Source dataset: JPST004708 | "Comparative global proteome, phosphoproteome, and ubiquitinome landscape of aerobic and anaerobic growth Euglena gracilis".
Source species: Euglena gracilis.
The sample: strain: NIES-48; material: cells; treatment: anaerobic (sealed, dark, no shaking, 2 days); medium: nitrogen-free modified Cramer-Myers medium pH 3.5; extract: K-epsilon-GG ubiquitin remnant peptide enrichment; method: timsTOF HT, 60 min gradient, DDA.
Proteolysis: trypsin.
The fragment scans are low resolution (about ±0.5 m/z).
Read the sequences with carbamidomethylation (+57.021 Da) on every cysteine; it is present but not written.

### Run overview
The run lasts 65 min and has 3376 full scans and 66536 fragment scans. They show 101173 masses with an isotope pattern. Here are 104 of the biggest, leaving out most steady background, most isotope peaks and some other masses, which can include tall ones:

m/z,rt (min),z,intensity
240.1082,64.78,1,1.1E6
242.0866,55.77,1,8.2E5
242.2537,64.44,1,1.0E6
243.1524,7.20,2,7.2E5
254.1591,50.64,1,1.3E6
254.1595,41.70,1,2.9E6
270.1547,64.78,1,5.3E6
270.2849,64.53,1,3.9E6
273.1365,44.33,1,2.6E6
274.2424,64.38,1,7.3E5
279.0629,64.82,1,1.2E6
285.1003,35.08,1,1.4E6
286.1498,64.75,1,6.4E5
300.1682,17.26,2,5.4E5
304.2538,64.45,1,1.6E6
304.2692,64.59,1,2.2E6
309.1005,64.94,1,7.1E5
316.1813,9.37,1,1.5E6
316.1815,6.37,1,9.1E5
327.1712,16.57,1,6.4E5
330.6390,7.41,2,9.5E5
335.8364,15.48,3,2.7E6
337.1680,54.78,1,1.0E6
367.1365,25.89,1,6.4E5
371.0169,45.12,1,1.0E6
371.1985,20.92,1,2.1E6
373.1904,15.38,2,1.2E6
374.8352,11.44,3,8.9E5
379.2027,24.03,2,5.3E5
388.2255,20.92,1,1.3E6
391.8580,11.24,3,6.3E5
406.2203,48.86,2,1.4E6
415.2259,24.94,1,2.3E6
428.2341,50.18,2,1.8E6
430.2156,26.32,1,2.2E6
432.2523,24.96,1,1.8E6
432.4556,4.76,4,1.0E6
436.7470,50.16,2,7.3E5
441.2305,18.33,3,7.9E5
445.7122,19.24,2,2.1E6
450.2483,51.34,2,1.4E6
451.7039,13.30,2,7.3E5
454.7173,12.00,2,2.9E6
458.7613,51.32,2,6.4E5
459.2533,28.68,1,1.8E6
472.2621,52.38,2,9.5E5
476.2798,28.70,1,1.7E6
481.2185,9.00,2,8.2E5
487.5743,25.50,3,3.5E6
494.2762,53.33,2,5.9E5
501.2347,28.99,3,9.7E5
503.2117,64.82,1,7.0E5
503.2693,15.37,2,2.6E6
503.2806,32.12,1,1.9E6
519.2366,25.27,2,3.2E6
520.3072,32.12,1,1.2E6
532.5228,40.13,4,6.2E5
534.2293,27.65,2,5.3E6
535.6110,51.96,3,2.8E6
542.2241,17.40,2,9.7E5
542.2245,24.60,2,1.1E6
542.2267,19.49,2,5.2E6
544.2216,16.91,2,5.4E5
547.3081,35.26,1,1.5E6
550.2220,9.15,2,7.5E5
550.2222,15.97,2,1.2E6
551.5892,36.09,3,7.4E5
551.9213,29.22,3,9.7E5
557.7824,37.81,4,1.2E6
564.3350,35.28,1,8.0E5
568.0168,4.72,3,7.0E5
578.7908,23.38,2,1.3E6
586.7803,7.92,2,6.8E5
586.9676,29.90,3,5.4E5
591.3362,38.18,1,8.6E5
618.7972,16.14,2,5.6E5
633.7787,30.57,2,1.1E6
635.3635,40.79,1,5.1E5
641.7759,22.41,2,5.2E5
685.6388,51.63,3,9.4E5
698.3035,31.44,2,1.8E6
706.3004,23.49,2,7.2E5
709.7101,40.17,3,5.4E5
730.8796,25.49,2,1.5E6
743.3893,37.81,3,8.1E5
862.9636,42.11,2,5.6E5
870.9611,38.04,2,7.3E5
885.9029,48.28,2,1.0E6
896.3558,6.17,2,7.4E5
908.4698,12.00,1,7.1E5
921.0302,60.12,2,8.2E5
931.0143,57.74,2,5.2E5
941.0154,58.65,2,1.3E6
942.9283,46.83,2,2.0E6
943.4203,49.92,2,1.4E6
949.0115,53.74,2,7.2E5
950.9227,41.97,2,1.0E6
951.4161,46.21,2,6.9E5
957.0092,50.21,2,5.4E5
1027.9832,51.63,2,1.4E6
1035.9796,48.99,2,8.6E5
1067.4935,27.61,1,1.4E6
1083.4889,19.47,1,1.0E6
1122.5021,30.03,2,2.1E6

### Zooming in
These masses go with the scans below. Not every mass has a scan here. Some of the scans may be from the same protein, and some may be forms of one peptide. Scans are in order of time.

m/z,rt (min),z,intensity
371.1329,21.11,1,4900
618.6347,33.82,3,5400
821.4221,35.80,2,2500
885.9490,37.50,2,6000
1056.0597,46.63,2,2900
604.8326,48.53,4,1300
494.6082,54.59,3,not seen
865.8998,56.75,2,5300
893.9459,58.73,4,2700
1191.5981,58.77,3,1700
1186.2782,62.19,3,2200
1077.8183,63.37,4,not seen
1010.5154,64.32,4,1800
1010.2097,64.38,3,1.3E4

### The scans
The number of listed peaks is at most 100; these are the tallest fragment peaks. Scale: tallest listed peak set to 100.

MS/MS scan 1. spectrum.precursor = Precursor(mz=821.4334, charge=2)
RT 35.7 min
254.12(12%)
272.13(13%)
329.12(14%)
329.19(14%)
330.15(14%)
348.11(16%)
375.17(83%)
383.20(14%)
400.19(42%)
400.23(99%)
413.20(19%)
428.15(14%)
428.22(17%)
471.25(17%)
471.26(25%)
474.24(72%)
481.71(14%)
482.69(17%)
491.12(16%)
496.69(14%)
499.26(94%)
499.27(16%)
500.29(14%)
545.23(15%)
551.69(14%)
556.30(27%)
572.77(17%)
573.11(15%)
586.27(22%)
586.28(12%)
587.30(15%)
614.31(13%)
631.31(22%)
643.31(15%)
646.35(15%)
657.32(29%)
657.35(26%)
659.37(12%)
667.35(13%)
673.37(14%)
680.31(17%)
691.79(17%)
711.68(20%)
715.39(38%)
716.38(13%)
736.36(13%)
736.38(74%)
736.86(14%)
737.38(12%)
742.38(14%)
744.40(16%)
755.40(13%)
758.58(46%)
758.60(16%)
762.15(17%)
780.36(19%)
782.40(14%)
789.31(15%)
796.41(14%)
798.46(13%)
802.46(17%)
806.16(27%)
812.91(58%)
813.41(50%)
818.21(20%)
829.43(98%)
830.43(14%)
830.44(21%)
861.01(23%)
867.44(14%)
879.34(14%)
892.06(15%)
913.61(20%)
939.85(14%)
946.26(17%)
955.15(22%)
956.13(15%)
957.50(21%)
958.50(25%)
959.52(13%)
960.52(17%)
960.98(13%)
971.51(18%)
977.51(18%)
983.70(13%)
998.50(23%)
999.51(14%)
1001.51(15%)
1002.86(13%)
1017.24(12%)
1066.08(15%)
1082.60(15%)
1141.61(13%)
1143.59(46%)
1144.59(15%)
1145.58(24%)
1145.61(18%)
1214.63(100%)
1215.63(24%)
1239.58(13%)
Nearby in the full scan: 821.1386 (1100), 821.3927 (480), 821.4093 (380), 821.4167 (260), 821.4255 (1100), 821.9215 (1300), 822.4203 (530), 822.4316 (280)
Top candidate: AVTGVAWQNAGLVEAR (99%)
Source protein: Chloroplast light-harvesting protein CP29 Lhcb4 (A4QPH7, Euglena gracilis)
What each peak is:
- 375.17: y3 +EAR
- 474.24: y4 +V
- 587.30: y5 +L
- 715.39: y7 +AG
- 829.43: y8 +N
- 957.50: y9 +Q
- 1143.59: y10 +W
- 1214.63: y11 +A
- 736.38: y14^2+ +TGV
- 272.13: b3 +AVT
- 329.19: b4 +G
- 428.22: b5 +V
- 499.26: b6 +A
- 813.41: b8 +WQ
- 998.50: b10 +NA
- 254.12: b3-H2O
- 667.35: b7-H2O
- 796.41: b8-NH3
- 400.23: a5
- 471.26: a6
- 657.32: a7 or y12^2+
- 716.38: y7 13C
- 830.43: y8 13C
- 999.51: b10 13C
- 1144.59: y10 13C
- 1215.63: y11 13C

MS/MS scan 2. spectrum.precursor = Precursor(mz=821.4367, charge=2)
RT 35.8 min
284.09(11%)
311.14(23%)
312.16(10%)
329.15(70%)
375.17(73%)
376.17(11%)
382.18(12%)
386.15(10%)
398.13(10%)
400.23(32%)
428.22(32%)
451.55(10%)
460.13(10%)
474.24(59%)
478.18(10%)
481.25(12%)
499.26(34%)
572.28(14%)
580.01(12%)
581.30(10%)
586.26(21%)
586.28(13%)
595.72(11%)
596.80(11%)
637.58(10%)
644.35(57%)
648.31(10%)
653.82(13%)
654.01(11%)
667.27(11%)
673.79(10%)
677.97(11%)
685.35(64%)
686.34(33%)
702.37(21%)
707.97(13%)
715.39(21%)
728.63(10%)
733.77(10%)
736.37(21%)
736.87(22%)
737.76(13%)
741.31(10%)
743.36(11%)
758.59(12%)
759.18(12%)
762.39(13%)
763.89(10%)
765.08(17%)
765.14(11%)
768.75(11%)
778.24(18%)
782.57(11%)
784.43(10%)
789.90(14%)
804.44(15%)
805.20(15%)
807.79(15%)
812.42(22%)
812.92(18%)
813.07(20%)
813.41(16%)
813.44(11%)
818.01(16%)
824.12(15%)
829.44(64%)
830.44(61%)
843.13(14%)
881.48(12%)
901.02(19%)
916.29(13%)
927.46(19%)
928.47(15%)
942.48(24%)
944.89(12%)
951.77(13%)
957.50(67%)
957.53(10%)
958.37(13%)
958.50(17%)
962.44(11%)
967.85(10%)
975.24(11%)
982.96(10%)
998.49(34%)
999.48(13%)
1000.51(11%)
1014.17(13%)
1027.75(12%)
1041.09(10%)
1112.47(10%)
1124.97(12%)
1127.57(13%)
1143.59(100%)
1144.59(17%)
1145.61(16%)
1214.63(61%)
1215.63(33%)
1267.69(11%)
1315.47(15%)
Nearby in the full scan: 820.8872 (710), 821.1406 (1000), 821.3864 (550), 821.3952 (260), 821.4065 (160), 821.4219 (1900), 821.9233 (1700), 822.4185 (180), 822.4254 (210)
The same precursor as scan 1 and at about the same time. Shared peaks include scan 1's y3, y4, y7, y8, y9, y10, y11 and y14^2+.
Top candidate: AVTGVAWQNAGLVEAR (99%)
Source protein: Chloroplast light-harvesting protein CP29 Lhcb4 (A4QPH7, Euglena gracilis)
What each peak is:
- 375.17: y3 +EAR
- 474.24: y4 +V
- 644.35: y6 +GL
- 715.39: y7 +A
- 829.44: y8 +N
- 957.50: y9 +Q
- 1143.59: y10 +W
- 572.28: y10^2+
- 1214.63: y11 +A
- 736.37: y14^2+ +TGV
- 329.15: b4
- 428.22: b5 +V
- 499.26: b6 +A
- 685.35: b7 +W
- 927.46: b9 +QN
- 998.49: b10 +A
- 1267.69: b13 +GLV
- 311.14: b4-H2O
- 481.25: b6-H2O
- 667.27: b7-H2O
- 400.23: a5
- 376.17: y3 13C
- 686.34: b7 13C
- 999.48: b10 13C
- 1144.59: y10 13C
- 1215.63: y11 13C

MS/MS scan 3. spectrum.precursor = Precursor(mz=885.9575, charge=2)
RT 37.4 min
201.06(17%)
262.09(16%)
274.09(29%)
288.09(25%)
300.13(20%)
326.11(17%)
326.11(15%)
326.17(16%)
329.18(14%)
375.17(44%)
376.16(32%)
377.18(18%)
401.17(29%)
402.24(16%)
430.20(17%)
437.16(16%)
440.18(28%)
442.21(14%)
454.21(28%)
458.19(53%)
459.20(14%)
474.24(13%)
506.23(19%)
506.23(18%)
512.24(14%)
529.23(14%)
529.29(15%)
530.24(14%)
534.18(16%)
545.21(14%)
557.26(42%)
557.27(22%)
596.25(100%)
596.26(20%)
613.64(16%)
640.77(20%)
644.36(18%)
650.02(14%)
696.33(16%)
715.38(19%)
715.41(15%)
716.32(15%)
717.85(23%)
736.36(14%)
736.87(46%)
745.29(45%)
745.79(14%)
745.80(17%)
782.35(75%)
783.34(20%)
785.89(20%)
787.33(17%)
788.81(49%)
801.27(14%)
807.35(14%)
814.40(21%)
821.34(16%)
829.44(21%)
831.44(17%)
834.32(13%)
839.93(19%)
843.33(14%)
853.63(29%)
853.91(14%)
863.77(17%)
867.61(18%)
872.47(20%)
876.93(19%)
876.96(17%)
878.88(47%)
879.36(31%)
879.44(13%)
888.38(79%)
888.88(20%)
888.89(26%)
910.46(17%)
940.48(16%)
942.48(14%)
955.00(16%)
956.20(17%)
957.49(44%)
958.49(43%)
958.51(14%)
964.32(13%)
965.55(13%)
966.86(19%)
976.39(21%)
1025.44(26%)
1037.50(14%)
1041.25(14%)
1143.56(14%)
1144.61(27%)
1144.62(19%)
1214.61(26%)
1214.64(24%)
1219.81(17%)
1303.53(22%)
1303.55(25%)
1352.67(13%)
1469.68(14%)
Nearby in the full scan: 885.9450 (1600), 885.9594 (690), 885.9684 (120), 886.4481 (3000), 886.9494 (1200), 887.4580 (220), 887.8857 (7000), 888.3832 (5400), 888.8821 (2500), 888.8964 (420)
Against scan 2, this peptide measures about 129.04 Da heavier. The peaks in common include scan 2's y4, y6, y7, y8, y9, y10, y11 and y14^2+. Shifted by that mass: scan 2's b4 to 458.19 (b5 here), b5 to 557.26 (b6 here), b7 to 814.40 (b8 here).
Top candidate: EAVTGVAWQNAGLVEAR (99%)
Source protein: Chloroplast light-harvesting protein CP29 Lhcb4 (A4QPH7, Euglena gracilis)
What each peak is:
- 375.17: y3 +EAR
- 474.24: y4 +V
- 644.36: y6 +GL
- 715.38: y7 +A
- 829.44: y8 +N
- 957.49: y9 +Q
- 1143.56: y10 +W
- 1214.61: y11 +A
- 736.87: y14^2+ +TGV
- 785.89: y15^2+ +V
- 201.06: b2 +EA
- 300.13: b3 +V
- 401.17: b4 +T
- 458.19: b5 +G
- 557.26: b6 +V
- 814.40: b8 +AW
- 942.48: b9 +Q
- 940.48: y9-NH3
- 1352.67: y13-H2O
- 440.18: b5-H2O
- 430.20: a5
- 529.29: a6
- 876.93: precursor-H2O^2+
- 459.20: b5 13C

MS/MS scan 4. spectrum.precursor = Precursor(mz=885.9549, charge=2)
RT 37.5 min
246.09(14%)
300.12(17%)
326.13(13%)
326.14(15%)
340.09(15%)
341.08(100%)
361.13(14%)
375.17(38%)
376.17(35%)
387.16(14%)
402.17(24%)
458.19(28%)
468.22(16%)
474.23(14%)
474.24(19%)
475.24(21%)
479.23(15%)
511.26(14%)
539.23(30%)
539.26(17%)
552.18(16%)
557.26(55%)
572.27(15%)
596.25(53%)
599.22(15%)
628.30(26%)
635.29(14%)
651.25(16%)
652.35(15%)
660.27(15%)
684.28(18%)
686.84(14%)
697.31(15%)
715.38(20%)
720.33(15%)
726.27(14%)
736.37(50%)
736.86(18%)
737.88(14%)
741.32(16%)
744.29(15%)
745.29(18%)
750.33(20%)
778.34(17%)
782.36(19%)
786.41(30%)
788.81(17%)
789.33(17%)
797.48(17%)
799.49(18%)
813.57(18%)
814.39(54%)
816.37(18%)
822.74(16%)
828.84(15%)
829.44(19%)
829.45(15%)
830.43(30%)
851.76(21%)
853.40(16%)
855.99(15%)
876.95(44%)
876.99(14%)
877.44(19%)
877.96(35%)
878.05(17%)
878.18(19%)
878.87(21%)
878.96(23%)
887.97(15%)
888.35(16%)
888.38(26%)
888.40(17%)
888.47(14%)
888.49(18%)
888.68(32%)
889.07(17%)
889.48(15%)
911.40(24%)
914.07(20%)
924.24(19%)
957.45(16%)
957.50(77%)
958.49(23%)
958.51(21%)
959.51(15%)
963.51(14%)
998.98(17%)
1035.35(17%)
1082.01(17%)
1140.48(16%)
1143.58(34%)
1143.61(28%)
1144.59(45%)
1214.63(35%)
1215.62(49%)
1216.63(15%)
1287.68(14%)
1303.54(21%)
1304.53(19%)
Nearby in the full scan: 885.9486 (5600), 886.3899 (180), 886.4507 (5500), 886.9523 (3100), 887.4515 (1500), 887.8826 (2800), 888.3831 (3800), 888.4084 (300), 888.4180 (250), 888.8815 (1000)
Same precursor as scan 3 and at about the same time. The peaks in common include scan 3's y3, y4, y7, y8, y9, y10, y11 and y14^2+.
Top candidate: EAVTGVAWQNAGLVEAR (99%)
Source protein: Chloroplast light-harvesting protein CP29 Lhcb4 (A4QPH7, Euglena gracilis)
What each peak is:
- 246.09: y2 +AR
- 375.17: y3 +E
- 474.24: y4 +V
- 715.38: y7 +AGL
- 829.44: y8 +N
- 957.50: y9 +Q
- 479.23: y9^2+
- 1143.58: y10 +W
- 572.27: y10^2+
- 1214.63: y11 +A
- 736.37: y14^2+ +TGV
- 300.12: b3 +EAV
- 458.19: b5 +TG
- 557.26: b6 +V
- 628.30: b7 +A
- 814.39: b8 +W
- 539.23: b6-H2O
- 786.41: y15^2+ or a8
- 876.95: precursor-H2O^2+
- 958.49: y9 13C

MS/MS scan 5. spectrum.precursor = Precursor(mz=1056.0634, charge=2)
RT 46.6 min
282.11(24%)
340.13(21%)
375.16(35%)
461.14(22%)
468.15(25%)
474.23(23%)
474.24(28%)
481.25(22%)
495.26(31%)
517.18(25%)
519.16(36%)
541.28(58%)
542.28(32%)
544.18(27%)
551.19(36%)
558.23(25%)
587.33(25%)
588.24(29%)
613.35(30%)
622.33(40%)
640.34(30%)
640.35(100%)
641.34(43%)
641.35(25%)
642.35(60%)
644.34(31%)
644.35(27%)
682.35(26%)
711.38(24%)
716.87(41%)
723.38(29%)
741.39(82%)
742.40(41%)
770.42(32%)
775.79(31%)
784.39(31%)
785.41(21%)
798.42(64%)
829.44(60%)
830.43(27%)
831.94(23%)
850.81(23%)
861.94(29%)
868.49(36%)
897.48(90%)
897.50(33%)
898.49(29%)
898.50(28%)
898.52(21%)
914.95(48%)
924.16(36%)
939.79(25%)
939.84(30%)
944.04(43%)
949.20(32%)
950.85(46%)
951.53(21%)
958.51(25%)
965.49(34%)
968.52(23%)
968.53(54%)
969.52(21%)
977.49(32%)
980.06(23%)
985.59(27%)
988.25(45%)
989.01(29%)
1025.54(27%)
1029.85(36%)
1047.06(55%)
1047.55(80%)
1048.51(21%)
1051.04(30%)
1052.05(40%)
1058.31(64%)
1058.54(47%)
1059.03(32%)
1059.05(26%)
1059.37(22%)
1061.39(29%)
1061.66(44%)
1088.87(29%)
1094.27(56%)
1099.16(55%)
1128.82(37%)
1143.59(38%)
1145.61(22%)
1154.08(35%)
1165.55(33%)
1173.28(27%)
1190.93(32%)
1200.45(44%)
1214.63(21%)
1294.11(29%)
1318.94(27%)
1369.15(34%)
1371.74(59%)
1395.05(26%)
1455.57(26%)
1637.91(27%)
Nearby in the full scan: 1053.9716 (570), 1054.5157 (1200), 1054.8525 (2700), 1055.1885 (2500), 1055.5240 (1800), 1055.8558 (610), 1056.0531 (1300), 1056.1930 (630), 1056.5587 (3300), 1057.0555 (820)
Relative to scan 3, the neutral mass is about 340.21 Da heavier. Recurring here: that scan's y3, y4, y6, y8, y10 and y11. Moved by the same mass: scan 3's b2 to 541.28 (b6 here), b3 to 640.35 (b7 here), b4 to 741.39 (b8 here), b5 to 798.42 (b9 here), b6 to 897.48 (b10 here).
Top candidate: ALVGEAVTGVAWQNAGLVEAR (99%)
Source protein: Chloroplast light-harvesting protein CP29 Lhcb4 (A4QPH7, Euglena gracilis)
What each peak is:
- 375.16: y3 +EAR
- 474.24: y4 +V
- 587.33: y5 +L
- 644.34: y6 +G
- 829.44: y8 +NA
- 1143.59: y10 +WQ
- 1214.63: y11 +A
- 541.28: b6
- 640.35: b7 +V
- 741.39: b8 +T
- 798.42: b9 +G
- 897.48: b10 +V
- 968.53: b11 +A
- 1637.91: b17
- 622.33: b7-H2O
- 723.38: b8-H2O
- 770.42: a9
- 1047.06: precursor-H2O^2+
- 641.34: b7 13C
- 742.40: b8 13C
- 830.43: y8 13C
- 969.52: b11 13C

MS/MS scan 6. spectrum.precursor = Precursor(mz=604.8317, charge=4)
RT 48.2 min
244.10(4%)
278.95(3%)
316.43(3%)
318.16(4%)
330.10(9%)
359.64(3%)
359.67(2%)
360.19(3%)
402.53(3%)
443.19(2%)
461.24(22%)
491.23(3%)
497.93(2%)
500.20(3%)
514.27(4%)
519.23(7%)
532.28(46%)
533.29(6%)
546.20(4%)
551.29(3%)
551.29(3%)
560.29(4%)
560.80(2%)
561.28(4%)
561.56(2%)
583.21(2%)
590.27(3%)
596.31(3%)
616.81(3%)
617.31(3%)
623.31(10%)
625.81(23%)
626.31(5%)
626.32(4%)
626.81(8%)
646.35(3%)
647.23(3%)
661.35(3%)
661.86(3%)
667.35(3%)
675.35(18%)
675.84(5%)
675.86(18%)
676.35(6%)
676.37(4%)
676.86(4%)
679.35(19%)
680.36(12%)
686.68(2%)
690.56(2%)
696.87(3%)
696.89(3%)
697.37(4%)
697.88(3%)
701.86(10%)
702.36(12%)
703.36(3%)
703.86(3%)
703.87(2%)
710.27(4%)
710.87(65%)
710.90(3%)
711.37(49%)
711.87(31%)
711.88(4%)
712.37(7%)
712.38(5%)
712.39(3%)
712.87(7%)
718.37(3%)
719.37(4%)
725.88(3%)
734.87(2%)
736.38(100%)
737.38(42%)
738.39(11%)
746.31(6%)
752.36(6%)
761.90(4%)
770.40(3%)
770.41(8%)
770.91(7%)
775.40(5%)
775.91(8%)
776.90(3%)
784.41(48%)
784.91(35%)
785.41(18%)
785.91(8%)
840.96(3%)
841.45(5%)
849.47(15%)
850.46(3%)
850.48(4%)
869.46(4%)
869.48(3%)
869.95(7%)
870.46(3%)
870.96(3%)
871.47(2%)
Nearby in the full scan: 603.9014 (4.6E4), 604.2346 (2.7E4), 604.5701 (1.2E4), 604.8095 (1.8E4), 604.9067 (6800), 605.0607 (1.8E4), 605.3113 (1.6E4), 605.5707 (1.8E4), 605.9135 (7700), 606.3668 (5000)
Top candidate: EAEIKHARLAMVAFLGFATAAAK (99%)
Source protein: Chloroplast light-harvesting protein CP29 Lhcb4 (A4QPH7, Euglena gracilis)
What each peak is:
- 360.19: y4
- 461.24: y5 +T
- 532.28: y6 +A
- 679.35: y7 +F
- 736.38: y8 +G
- 849.47: y9 +L
- 330.10: b3 +EAE
- 443.19: b4 +I
- 625.81: b11^2+
- 675.35: b12^2+ +V
- 710.87: b13^2+ +A
- 784.41: b14^2+ +F
- 701.86: b13-H2O^2+
- 775.91: b14-NH3^2+ or b14-H2O^2+
- 533.29: y6 13C
- 737.38: y8 13C
- 850.46: y9 13C

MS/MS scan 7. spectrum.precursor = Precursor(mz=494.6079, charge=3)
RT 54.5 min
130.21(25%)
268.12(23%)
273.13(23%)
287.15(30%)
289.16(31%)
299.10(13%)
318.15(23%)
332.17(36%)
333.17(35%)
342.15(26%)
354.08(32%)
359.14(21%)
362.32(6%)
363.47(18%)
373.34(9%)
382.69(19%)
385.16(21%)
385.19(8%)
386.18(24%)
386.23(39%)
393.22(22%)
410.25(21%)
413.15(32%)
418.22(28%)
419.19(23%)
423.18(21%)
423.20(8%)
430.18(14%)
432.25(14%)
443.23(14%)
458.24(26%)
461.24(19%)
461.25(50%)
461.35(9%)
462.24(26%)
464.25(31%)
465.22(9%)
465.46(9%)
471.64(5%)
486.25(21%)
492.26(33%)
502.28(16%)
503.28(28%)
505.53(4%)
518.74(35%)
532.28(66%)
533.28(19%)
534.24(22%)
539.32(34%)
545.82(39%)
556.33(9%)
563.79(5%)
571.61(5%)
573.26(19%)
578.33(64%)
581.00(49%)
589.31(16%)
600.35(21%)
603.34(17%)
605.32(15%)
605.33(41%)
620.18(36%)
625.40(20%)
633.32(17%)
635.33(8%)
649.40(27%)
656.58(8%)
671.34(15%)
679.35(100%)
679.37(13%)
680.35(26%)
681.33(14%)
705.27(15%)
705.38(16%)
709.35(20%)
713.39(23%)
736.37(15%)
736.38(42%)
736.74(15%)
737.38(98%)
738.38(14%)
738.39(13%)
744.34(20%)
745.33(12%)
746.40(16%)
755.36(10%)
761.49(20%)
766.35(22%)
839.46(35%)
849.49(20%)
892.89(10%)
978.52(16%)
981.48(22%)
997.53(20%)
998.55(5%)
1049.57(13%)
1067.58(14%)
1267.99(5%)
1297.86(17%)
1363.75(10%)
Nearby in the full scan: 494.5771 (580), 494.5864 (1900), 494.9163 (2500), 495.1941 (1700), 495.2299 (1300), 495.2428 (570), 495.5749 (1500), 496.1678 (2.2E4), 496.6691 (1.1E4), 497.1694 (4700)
Against scan 6, the neutral mass is about 934.50 Da lighter. Shared peaks include scan 6's y5, y6, y7, y8 and y9.
Top candidate: LAMVAFLGFATAAAK (99%)
Source protein: Chloroplast light-harvesting protein CP29 Lhcb4 (A4QPH7, Euglena gracilis)
What each peak is:
- 289.16: y3 +AAK
- 461.25: y5 +TA
- 532.28: y6 +A
- 679.35: y7 +F
- 736.38: y8 +G
- 849.49: y9 +L
- 1067.58: y11 +AF
- 534.24: y11^2+
- 649.40: y13^2+ +MV
- 486.25: b5
- 633.32: b6 +F
- 746.40: b7 +L
- 342.15: y4-H2O
- 443.23: y5-H2O
- 1049.57: y11-H2O
- 393.22: b8-H2O^2+
- 502.28: b10-H2O^2+
- 458.24: a5
- 605.33: a6
- 533.28: y6 13C

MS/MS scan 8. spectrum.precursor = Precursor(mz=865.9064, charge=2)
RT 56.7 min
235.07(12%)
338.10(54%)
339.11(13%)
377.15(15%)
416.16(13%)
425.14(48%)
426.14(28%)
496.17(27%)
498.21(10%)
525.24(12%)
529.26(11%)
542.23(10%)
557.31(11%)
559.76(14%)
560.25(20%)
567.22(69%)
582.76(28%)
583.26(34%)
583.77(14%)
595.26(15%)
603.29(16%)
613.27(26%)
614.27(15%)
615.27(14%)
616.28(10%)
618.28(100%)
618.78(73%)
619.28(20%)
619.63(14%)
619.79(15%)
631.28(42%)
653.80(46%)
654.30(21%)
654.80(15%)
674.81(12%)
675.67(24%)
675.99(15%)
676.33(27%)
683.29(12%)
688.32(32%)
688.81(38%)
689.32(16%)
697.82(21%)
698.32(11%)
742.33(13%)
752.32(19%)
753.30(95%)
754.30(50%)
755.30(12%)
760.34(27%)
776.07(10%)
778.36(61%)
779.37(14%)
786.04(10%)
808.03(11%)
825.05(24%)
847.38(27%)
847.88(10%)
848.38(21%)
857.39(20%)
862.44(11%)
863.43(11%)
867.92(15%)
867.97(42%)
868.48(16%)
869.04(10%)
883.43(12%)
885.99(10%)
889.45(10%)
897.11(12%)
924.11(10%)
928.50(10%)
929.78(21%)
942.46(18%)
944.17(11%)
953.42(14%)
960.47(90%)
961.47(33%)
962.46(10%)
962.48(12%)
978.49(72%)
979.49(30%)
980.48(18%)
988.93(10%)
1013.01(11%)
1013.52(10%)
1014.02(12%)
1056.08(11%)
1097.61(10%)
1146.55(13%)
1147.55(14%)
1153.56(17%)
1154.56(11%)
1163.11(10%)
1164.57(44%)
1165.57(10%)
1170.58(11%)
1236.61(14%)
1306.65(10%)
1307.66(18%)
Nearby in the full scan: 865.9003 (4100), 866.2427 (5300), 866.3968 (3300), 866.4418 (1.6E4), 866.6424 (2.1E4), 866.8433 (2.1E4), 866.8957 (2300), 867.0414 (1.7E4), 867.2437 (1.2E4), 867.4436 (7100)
Top candidate: TGAGATTAFSIWAASFGN(+0.98) (85%)
Source protein: Chloroplast light-harvesting protein CP29 Lhcb4 (A4QPH7, Euglena gracilis)
What each peak is:
- 338.10: y3 +FGN(+0.98)
- 425.14: y4 +S
- 496.17: y5 +A
- 567.22: y6 +A
- 753.30: y7 +W
- 953.42: y9 +SI
- 560.25: b7
- 631.28: b8 +A
- 778.36: b9 +F
- 978.49: b11 +SI
- 1164.57: b12 +W
- 1306.65: b14 +AA
- 1153.56: y11-H2O
- 542.23: b7-H2O
- 613.27: b8-H2O
- 760.34: b9-H2O
- 847.38: b10-H2O
- 960.47: b11-H2O
- 1146.55: b12-H2O
- 603.29: a8
- 754.30: y7 13C
- 779.37: b9 13C
- 961.47: b11-H2O 13C
- 979.49: b11 13C
- 1154.56: y11-H2O 13C
- 1165.57: b12 13C

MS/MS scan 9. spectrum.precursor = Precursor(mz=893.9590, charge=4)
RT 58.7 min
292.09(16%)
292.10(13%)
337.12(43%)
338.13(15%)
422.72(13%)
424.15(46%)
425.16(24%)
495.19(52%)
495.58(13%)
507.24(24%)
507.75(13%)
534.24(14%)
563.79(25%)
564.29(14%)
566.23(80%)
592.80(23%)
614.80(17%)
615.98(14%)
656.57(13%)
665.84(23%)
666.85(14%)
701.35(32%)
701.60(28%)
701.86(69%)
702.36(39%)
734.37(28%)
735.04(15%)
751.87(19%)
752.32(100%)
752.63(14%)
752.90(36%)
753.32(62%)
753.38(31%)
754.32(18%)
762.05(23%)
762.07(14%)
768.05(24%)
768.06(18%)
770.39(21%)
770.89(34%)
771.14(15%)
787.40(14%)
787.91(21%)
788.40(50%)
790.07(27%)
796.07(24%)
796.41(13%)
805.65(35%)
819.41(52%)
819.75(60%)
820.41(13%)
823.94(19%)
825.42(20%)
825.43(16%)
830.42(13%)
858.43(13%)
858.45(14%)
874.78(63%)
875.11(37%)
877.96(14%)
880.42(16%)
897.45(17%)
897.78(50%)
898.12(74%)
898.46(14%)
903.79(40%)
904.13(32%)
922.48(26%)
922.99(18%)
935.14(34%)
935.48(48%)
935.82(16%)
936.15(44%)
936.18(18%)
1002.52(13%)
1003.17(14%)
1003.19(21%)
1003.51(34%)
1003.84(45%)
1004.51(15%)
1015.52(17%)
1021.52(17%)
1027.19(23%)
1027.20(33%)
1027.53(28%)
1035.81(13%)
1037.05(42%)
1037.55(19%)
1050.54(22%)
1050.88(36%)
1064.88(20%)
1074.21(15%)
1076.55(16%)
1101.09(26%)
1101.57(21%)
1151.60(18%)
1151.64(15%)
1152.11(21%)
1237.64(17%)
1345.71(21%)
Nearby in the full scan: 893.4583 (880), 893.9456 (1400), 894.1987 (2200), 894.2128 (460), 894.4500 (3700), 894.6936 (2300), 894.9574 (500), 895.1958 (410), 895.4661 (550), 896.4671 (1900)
Top candidate: HARLAM(+15.99)VAFLGFATAAAKTGAGATTAFSIWAASFGN (99%)
Source protein: Chloroplast light-harvesting protein CP29 Lhcb4 (A4QPH7, Euglena gracilis)
What each peak is:
- 337.12: y3 +FGN
- 424.15: y4 +S
- 495.19: y5 +A
- 566.23: y6 +A
- 752.32: y7 +W
- 507.24: b9^2+
- 563.79: b10^2+ +L
- 665.84: b12^2+ +GF
- 701.86: b13^2+ +A
- 751.87: b14^2+ +T
- 787.40: b15^2+ +A
- 858.45: b17^2+ +AA
- 922.48: b18^2+ +K
- 1037.05: b21^2+ +TGA
- 1101.09: b23^2+ +GA
- 1152.11: b24^2+ +T
- 1237.64: b26^2+ +TA
- 874.78: b27^3+ +F
- 903.79: b28^3+ +S
- 1003.51: b30^3+ +IW
- 1050.88: b32^3+ +AA
- 1027.19: y22-H2O^2+ or b31^3+

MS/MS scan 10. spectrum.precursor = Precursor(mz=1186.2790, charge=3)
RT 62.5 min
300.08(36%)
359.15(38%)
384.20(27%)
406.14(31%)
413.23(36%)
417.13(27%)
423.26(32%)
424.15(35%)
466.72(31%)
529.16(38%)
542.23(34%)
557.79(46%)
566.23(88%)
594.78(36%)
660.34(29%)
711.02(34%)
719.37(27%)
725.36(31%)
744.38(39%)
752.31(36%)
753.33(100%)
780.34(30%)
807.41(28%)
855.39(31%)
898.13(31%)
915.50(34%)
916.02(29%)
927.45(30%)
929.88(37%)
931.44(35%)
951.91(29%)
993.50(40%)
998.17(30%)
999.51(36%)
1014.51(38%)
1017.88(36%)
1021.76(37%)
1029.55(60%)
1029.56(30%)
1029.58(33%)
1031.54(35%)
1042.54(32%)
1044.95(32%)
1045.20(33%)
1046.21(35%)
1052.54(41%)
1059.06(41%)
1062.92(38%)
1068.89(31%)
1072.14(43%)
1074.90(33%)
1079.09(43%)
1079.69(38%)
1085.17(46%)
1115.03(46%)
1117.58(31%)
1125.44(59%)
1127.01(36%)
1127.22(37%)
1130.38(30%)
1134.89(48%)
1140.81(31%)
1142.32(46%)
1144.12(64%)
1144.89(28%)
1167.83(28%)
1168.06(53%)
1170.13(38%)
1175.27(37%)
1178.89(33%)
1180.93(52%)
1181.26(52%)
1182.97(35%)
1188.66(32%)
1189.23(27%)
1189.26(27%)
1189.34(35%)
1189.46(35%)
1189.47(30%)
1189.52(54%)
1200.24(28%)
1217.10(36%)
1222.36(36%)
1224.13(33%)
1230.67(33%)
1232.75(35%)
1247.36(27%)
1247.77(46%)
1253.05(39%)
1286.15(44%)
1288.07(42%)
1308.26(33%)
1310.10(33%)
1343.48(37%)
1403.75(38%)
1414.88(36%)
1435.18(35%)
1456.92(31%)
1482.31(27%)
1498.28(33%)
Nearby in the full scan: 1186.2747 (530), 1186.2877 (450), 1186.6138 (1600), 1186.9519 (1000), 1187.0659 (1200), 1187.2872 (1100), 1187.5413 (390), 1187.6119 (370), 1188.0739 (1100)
Compared with scan 9, this peptide measures about 15.99 Da lighter. Recurring here: scan 9's y4, y6 and y7.
Top candidate: HARLAMVAFLGFATAAAKTGAGATTAFSIWAASFGN (90%)
Source protein: Chloroplast light-harvesting protein CP29 Lhcb4 (A4QPH7, Euglena gracilis)
What each peak is:
- 424.15: y4
- 566.23: y6 +AA
- 752.31: y7 +W
- 1224.13: y26^2+
- 1167.83: b11
- 993.50: b20^2+

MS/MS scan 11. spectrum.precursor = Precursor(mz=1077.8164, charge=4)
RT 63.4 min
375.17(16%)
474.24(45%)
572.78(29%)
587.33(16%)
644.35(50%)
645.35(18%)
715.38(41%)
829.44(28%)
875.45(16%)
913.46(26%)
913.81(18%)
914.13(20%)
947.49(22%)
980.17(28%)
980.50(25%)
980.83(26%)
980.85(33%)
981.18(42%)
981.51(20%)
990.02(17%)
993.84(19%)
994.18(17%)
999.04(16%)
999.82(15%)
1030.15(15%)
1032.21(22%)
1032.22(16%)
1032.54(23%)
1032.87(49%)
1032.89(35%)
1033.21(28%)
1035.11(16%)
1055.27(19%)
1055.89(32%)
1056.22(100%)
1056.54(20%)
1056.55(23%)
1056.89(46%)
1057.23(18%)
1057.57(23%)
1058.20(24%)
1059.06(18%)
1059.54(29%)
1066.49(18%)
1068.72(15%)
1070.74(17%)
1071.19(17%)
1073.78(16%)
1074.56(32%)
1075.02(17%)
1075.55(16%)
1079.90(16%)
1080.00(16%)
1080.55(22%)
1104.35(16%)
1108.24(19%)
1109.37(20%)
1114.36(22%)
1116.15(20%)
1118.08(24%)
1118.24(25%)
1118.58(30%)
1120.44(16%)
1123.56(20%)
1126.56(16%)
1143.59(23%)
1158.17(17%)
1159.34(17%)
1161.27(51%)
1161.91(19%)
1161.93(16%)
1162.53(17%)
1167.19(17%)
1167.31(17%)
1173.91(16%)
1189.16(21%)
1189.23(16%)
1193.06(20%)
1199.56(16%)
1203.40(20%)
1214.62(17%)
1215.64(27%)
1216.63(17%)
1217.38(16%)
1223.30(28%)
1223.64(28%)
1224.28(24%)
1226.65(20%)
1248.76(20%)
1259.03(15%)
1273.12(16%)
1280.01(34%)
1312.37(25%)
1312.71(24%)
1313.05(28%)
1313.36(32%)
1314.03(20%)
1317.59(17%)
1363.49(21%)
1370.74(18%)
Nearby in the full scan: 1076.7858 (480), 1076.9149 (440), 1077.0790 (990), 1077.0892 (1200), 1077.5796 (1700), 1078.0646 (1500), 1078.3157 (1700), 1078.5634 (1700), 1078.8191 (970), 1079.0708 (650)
Relative to scan 5, this peptide measures about 2197.12 Da heavier. Shared peaks include that scan's y3, y4, y5, y6, y8, y10 and y11.
Top candidate: LRECELIHGRWAM(+15.99)LFVLGALVGEAVTGVAWQNAGLVEAR (90%)
Source protein: Chloroplast light-harvesting protein CP29 Lhcb4 (A4QPH7, Euglena gracilis)
What each peak is:
- 375.17: y3 +EAR
- 474.24: y4 +V
- 587.33: y5 +L
- 644.35: y6 +G
- 715.38: y7 +A
- 829.44: y8 +N
- 1143.59: y10 +WQ
- 1214.62: y11 +A
- 1370.74: y13 +GV
- 1056.22: y21^2+
- 1071.19: b17^2+
- 645.35: y6 13C

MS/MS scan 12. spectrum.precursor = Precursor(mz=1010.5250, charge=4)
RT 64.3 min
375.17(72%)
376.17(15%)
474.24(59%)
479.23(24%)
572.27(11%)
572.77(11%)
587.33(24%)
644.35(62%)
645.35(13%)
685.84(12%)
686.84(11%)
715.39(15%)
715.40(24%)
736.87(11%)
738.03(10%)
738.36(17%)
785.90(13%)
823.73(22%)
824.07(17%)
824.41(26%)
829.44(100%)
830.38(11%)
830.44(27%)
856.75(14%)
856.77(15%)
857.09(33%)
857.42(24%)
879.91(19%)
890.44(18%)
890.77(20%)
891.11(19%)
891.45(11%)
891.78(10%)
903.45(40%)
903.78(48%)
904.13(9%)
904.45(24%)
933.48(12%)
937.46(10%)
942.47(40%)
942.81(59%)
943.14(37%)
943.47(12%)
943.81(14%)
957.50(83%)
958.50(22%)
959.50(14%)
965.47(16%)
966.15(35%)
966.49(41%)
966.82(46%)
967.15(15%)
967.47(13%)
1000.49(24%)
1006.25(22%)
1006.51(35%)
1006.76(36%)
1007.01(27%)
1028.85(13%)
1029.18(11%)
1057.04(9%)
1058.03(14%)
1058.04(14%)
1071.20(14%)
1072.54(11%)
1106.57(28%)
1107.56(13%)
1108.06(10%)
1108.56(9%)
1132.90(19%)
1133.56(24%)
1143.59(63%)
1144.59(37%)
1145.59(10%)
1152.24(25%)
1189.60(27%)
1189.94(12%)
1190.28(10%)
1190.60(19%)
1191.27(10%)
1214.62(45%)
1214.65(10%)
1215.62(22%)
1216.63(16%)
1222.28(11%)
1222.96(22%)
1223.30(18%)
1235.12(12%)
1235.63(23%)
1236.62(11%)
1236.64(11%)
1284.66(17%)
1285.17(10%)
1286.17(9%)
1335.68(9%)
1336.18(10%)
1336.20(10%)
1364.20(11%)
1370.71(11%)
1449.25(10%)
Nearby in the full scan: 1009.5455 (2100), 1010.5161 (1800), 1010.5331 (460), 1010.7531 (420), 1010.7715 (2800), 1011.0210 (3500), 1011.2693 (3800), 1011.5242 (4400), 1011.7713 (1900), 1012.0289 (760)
Compared with scan 11, the neutral mass is about 269.17 Da lighter. Shared peaks include that scan's y4, y5, y6, y7, y8, y10, y11 and y13.
Top candidate: ECELIHGRWAM(+15.99)LFVLGALVGEAVTGVAWQNAGLVEAR (98%)
Source protein: Chloroplast light-harvesting protein CP29 Lhcb4 (A4QPH7, Euglena gracilis)
What each peak is:
- 375.17: y3 +EAR
- 474.24: y4 +V
- 587.33: y5 +L
- 644.35: y6 +G
- 715.40: y7 +A
- 829.44: y8 +N
- 957.50: y9 +Q
- 1143.59: y10 +W
- 1214.62: y11 +A
- 1370.71: y13 +GV
- 879.91: b14^2+
- 1000.49: b17^2+ +LGA
- 1057.04: b18^2+ +L
- 1106.57: b19^2+ +V
- 1235.12: b22^2+ +GEA
- 1284.66: b23^2+ +V
- 857.09: b23^3+
- 1335.68: b24^2+ +T
- 942.81: b26^3+ +GV
- 966.49: b27^3+ +A
- 376.17: y3 13C
- 958.50: y9 13C
- 1144.59: y10 13C

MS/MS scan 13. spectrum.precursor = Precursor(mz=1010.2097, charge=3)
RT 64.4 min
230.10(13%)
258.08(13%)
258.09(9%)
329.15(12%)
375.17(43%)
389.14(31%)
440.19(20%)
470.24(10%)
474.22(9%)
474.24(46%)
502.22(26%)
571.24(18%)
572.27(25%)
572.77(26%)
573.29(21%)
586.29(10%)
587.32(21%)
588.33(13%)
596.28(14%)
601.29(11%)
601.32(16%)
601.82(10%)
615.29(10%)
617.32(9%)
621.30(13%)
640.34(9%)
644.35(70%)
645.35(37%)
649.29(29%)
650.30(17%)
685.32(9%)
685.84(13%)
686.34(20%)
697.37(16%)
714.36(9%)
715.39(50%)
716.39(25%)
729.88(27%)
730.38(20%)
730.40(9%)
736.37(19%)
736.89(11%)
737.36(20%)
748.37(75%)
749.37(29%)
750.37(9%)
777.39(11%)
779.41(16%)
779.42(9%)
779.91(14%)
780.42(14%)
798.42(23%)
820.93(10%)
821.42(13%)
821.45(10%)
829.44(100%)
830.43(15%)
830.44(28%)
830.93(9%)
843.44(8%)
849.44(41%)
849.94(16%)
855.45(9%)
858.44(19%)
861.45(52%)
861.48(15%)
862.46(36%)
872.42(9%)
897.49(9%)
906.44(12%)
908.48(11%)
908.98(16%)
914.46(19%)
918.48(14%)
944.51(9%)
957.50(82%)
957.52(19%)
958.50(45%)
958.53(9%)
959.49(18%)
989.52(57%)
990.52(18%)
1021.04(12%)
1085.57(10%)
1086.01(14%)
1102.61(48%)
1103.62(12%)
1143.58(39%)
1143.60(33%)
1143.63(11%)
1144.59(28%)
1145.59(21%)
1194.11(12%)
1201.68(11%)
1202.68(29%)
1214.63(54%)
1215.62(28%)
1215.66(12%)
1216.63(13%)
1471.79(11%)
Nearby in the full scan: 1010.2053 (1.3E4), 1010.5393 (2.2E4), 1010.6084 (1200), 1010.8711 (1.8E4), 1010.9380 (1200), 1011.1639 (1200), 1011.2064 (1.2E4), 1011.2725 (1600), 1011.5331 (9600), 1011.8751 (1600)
Compared with scan 5, the neutral mass is about 917.50 Da heavier. The peaks in common include scan 5's y3, y4, y5, y6, y8, y10 and y11.
Top candidate: WAMLFVLGALVGEAVTGVAWQNAGLVEAR (98%)
Source protein: Chloroplast light-harvesting protein CP29 Lhcb4 (A4QPH7, Euglena gracilis)
What each peak is:
- 375.17: y3 +EAR
- 474.24: y4 +V
- 587.32: y5 +L
- 644.35: y6 +G
- 715.39: y7 +A
- 829.44: y8 +N
- 957.50: y9 +Q
- 1143.58: y10 +W
- 572.27: y10^2+
- 1214.63: y11 +A
- 1471.79: y14 +TGV
- 736.37: y14^2+
- 914.46: y18^2+
- 1021.04: y20^2+ +LV
- 258.08: b2 +WA
- 389.14: b3 +M
- 502.22: b4 +L
- 649.29: b5 +F
- 748.37: b6 +V
- 861.45: b7 +L
- 918.48: b8 +G
- 989.52: b9 +A
- 1102.61: b10 +L
- 1201.68: b11 +V
- 729.88: b14^2+ +GEA
- 779.41: b15^2+ +V
- 858.44: b17^2+ +TG
- 908.48: b18^2+ +V
- 697.37: y7-H2O
- 843.44: b7-H2O
- 849.44: b17-H2O^2+
- 230.10: a2
- 621.30: a5
- 645.35: y6 13C
- 716.39: y7 13C
- 749.37: b6 13C
- 830.43: y8 13C
- 990.52: b9 13C
- 1103.62: b10 13C
- 1215.62: y11 13C

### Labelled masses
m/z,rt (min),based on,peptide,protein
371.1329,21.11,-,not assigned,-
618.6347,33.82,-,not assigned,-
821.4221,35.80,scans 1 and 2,AVTGVAWQNAGLVEAR,Chloroplast light-harvesting protein CP29 Lhcb4 (A4QPH7)
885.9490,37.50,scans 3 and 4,EAVTGVAWQNAGLVEAR,Chloroplast light-harvesting protein CP29 Lhcb4 (A4QPH7)
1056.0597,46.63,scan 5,ALVGEAVTGVAWQNAGLVEAR,Chloroplast light-harvesting protein CP29 Lhcb4 (A4QPH7)
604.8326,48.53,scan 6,EAEIKHARLAMVAFLGFATAAAK,Chloroplast light-harvesting protein CP29 Lhcb4 (A4QPH7)
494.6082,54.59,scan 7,LAMVAFLGFATAAAK,Chloroplast light-harvesting protein CP29 Lhcb4 (A4QPH7)
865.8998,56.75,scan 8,TGAGATTAFSIWAASFGN(+0.98),Chloroplast light-harvesting protein CP29 Lhcb4 (A4QPH7)
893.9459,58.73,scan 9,HARLAM(+15.99)VAFLGFATAAAKTGAGATTAFSIWAASFGN,Chloroplast light-harvesting protein CP29 Lhcb4 (A4QPH7)
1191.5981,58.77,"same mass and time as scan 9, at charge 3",HARLAM(+15.99)VAFLGFATAAAKTGAGATTAFSIWAASFGN,Chloroplast light-harvesting protein CP29 Lhcb4 (A4QPH7)
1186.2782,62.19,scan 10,HARLAMVAFLGFATAAAKTGAGATTAFSIWAASFGN,Chloroplast light-harvesting protein CP29 Lhcb4 (A4QPH7)
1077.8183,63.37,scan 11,LRECELIHGRWAM(+15.99)LFVLGALVGEAVTGVAWQNAGLVEAR,Chloroplast light-harvesting protein CP29 Lhcb4 (A4QPH7)
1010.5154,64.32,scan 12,ECELIHGRWAM(+15.99)LFVLGALVGEAVTGVAWQNAGLVEAR,Chloroplast light-harvesting protein CP29 Lhcb4 (A4QPH7)
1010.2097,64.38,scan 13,WAMLFVLGALVGEAVTGVAWQNAGLVEAR,Chloroplast light-harvesting protein CP29 Lhcb4 (A4QPH7)

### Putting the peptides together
- Scans 1, 2, 3, 4, 5, 6, 7, 8, 9, 10, 11, 12 and 13: 10 peptides of Chloroplast light-harvesting protein CP29 Lhcb4 (A4QPH7, Euglena gracilis). These scans cover residues 119-157 and 223-263 of its 263 residues.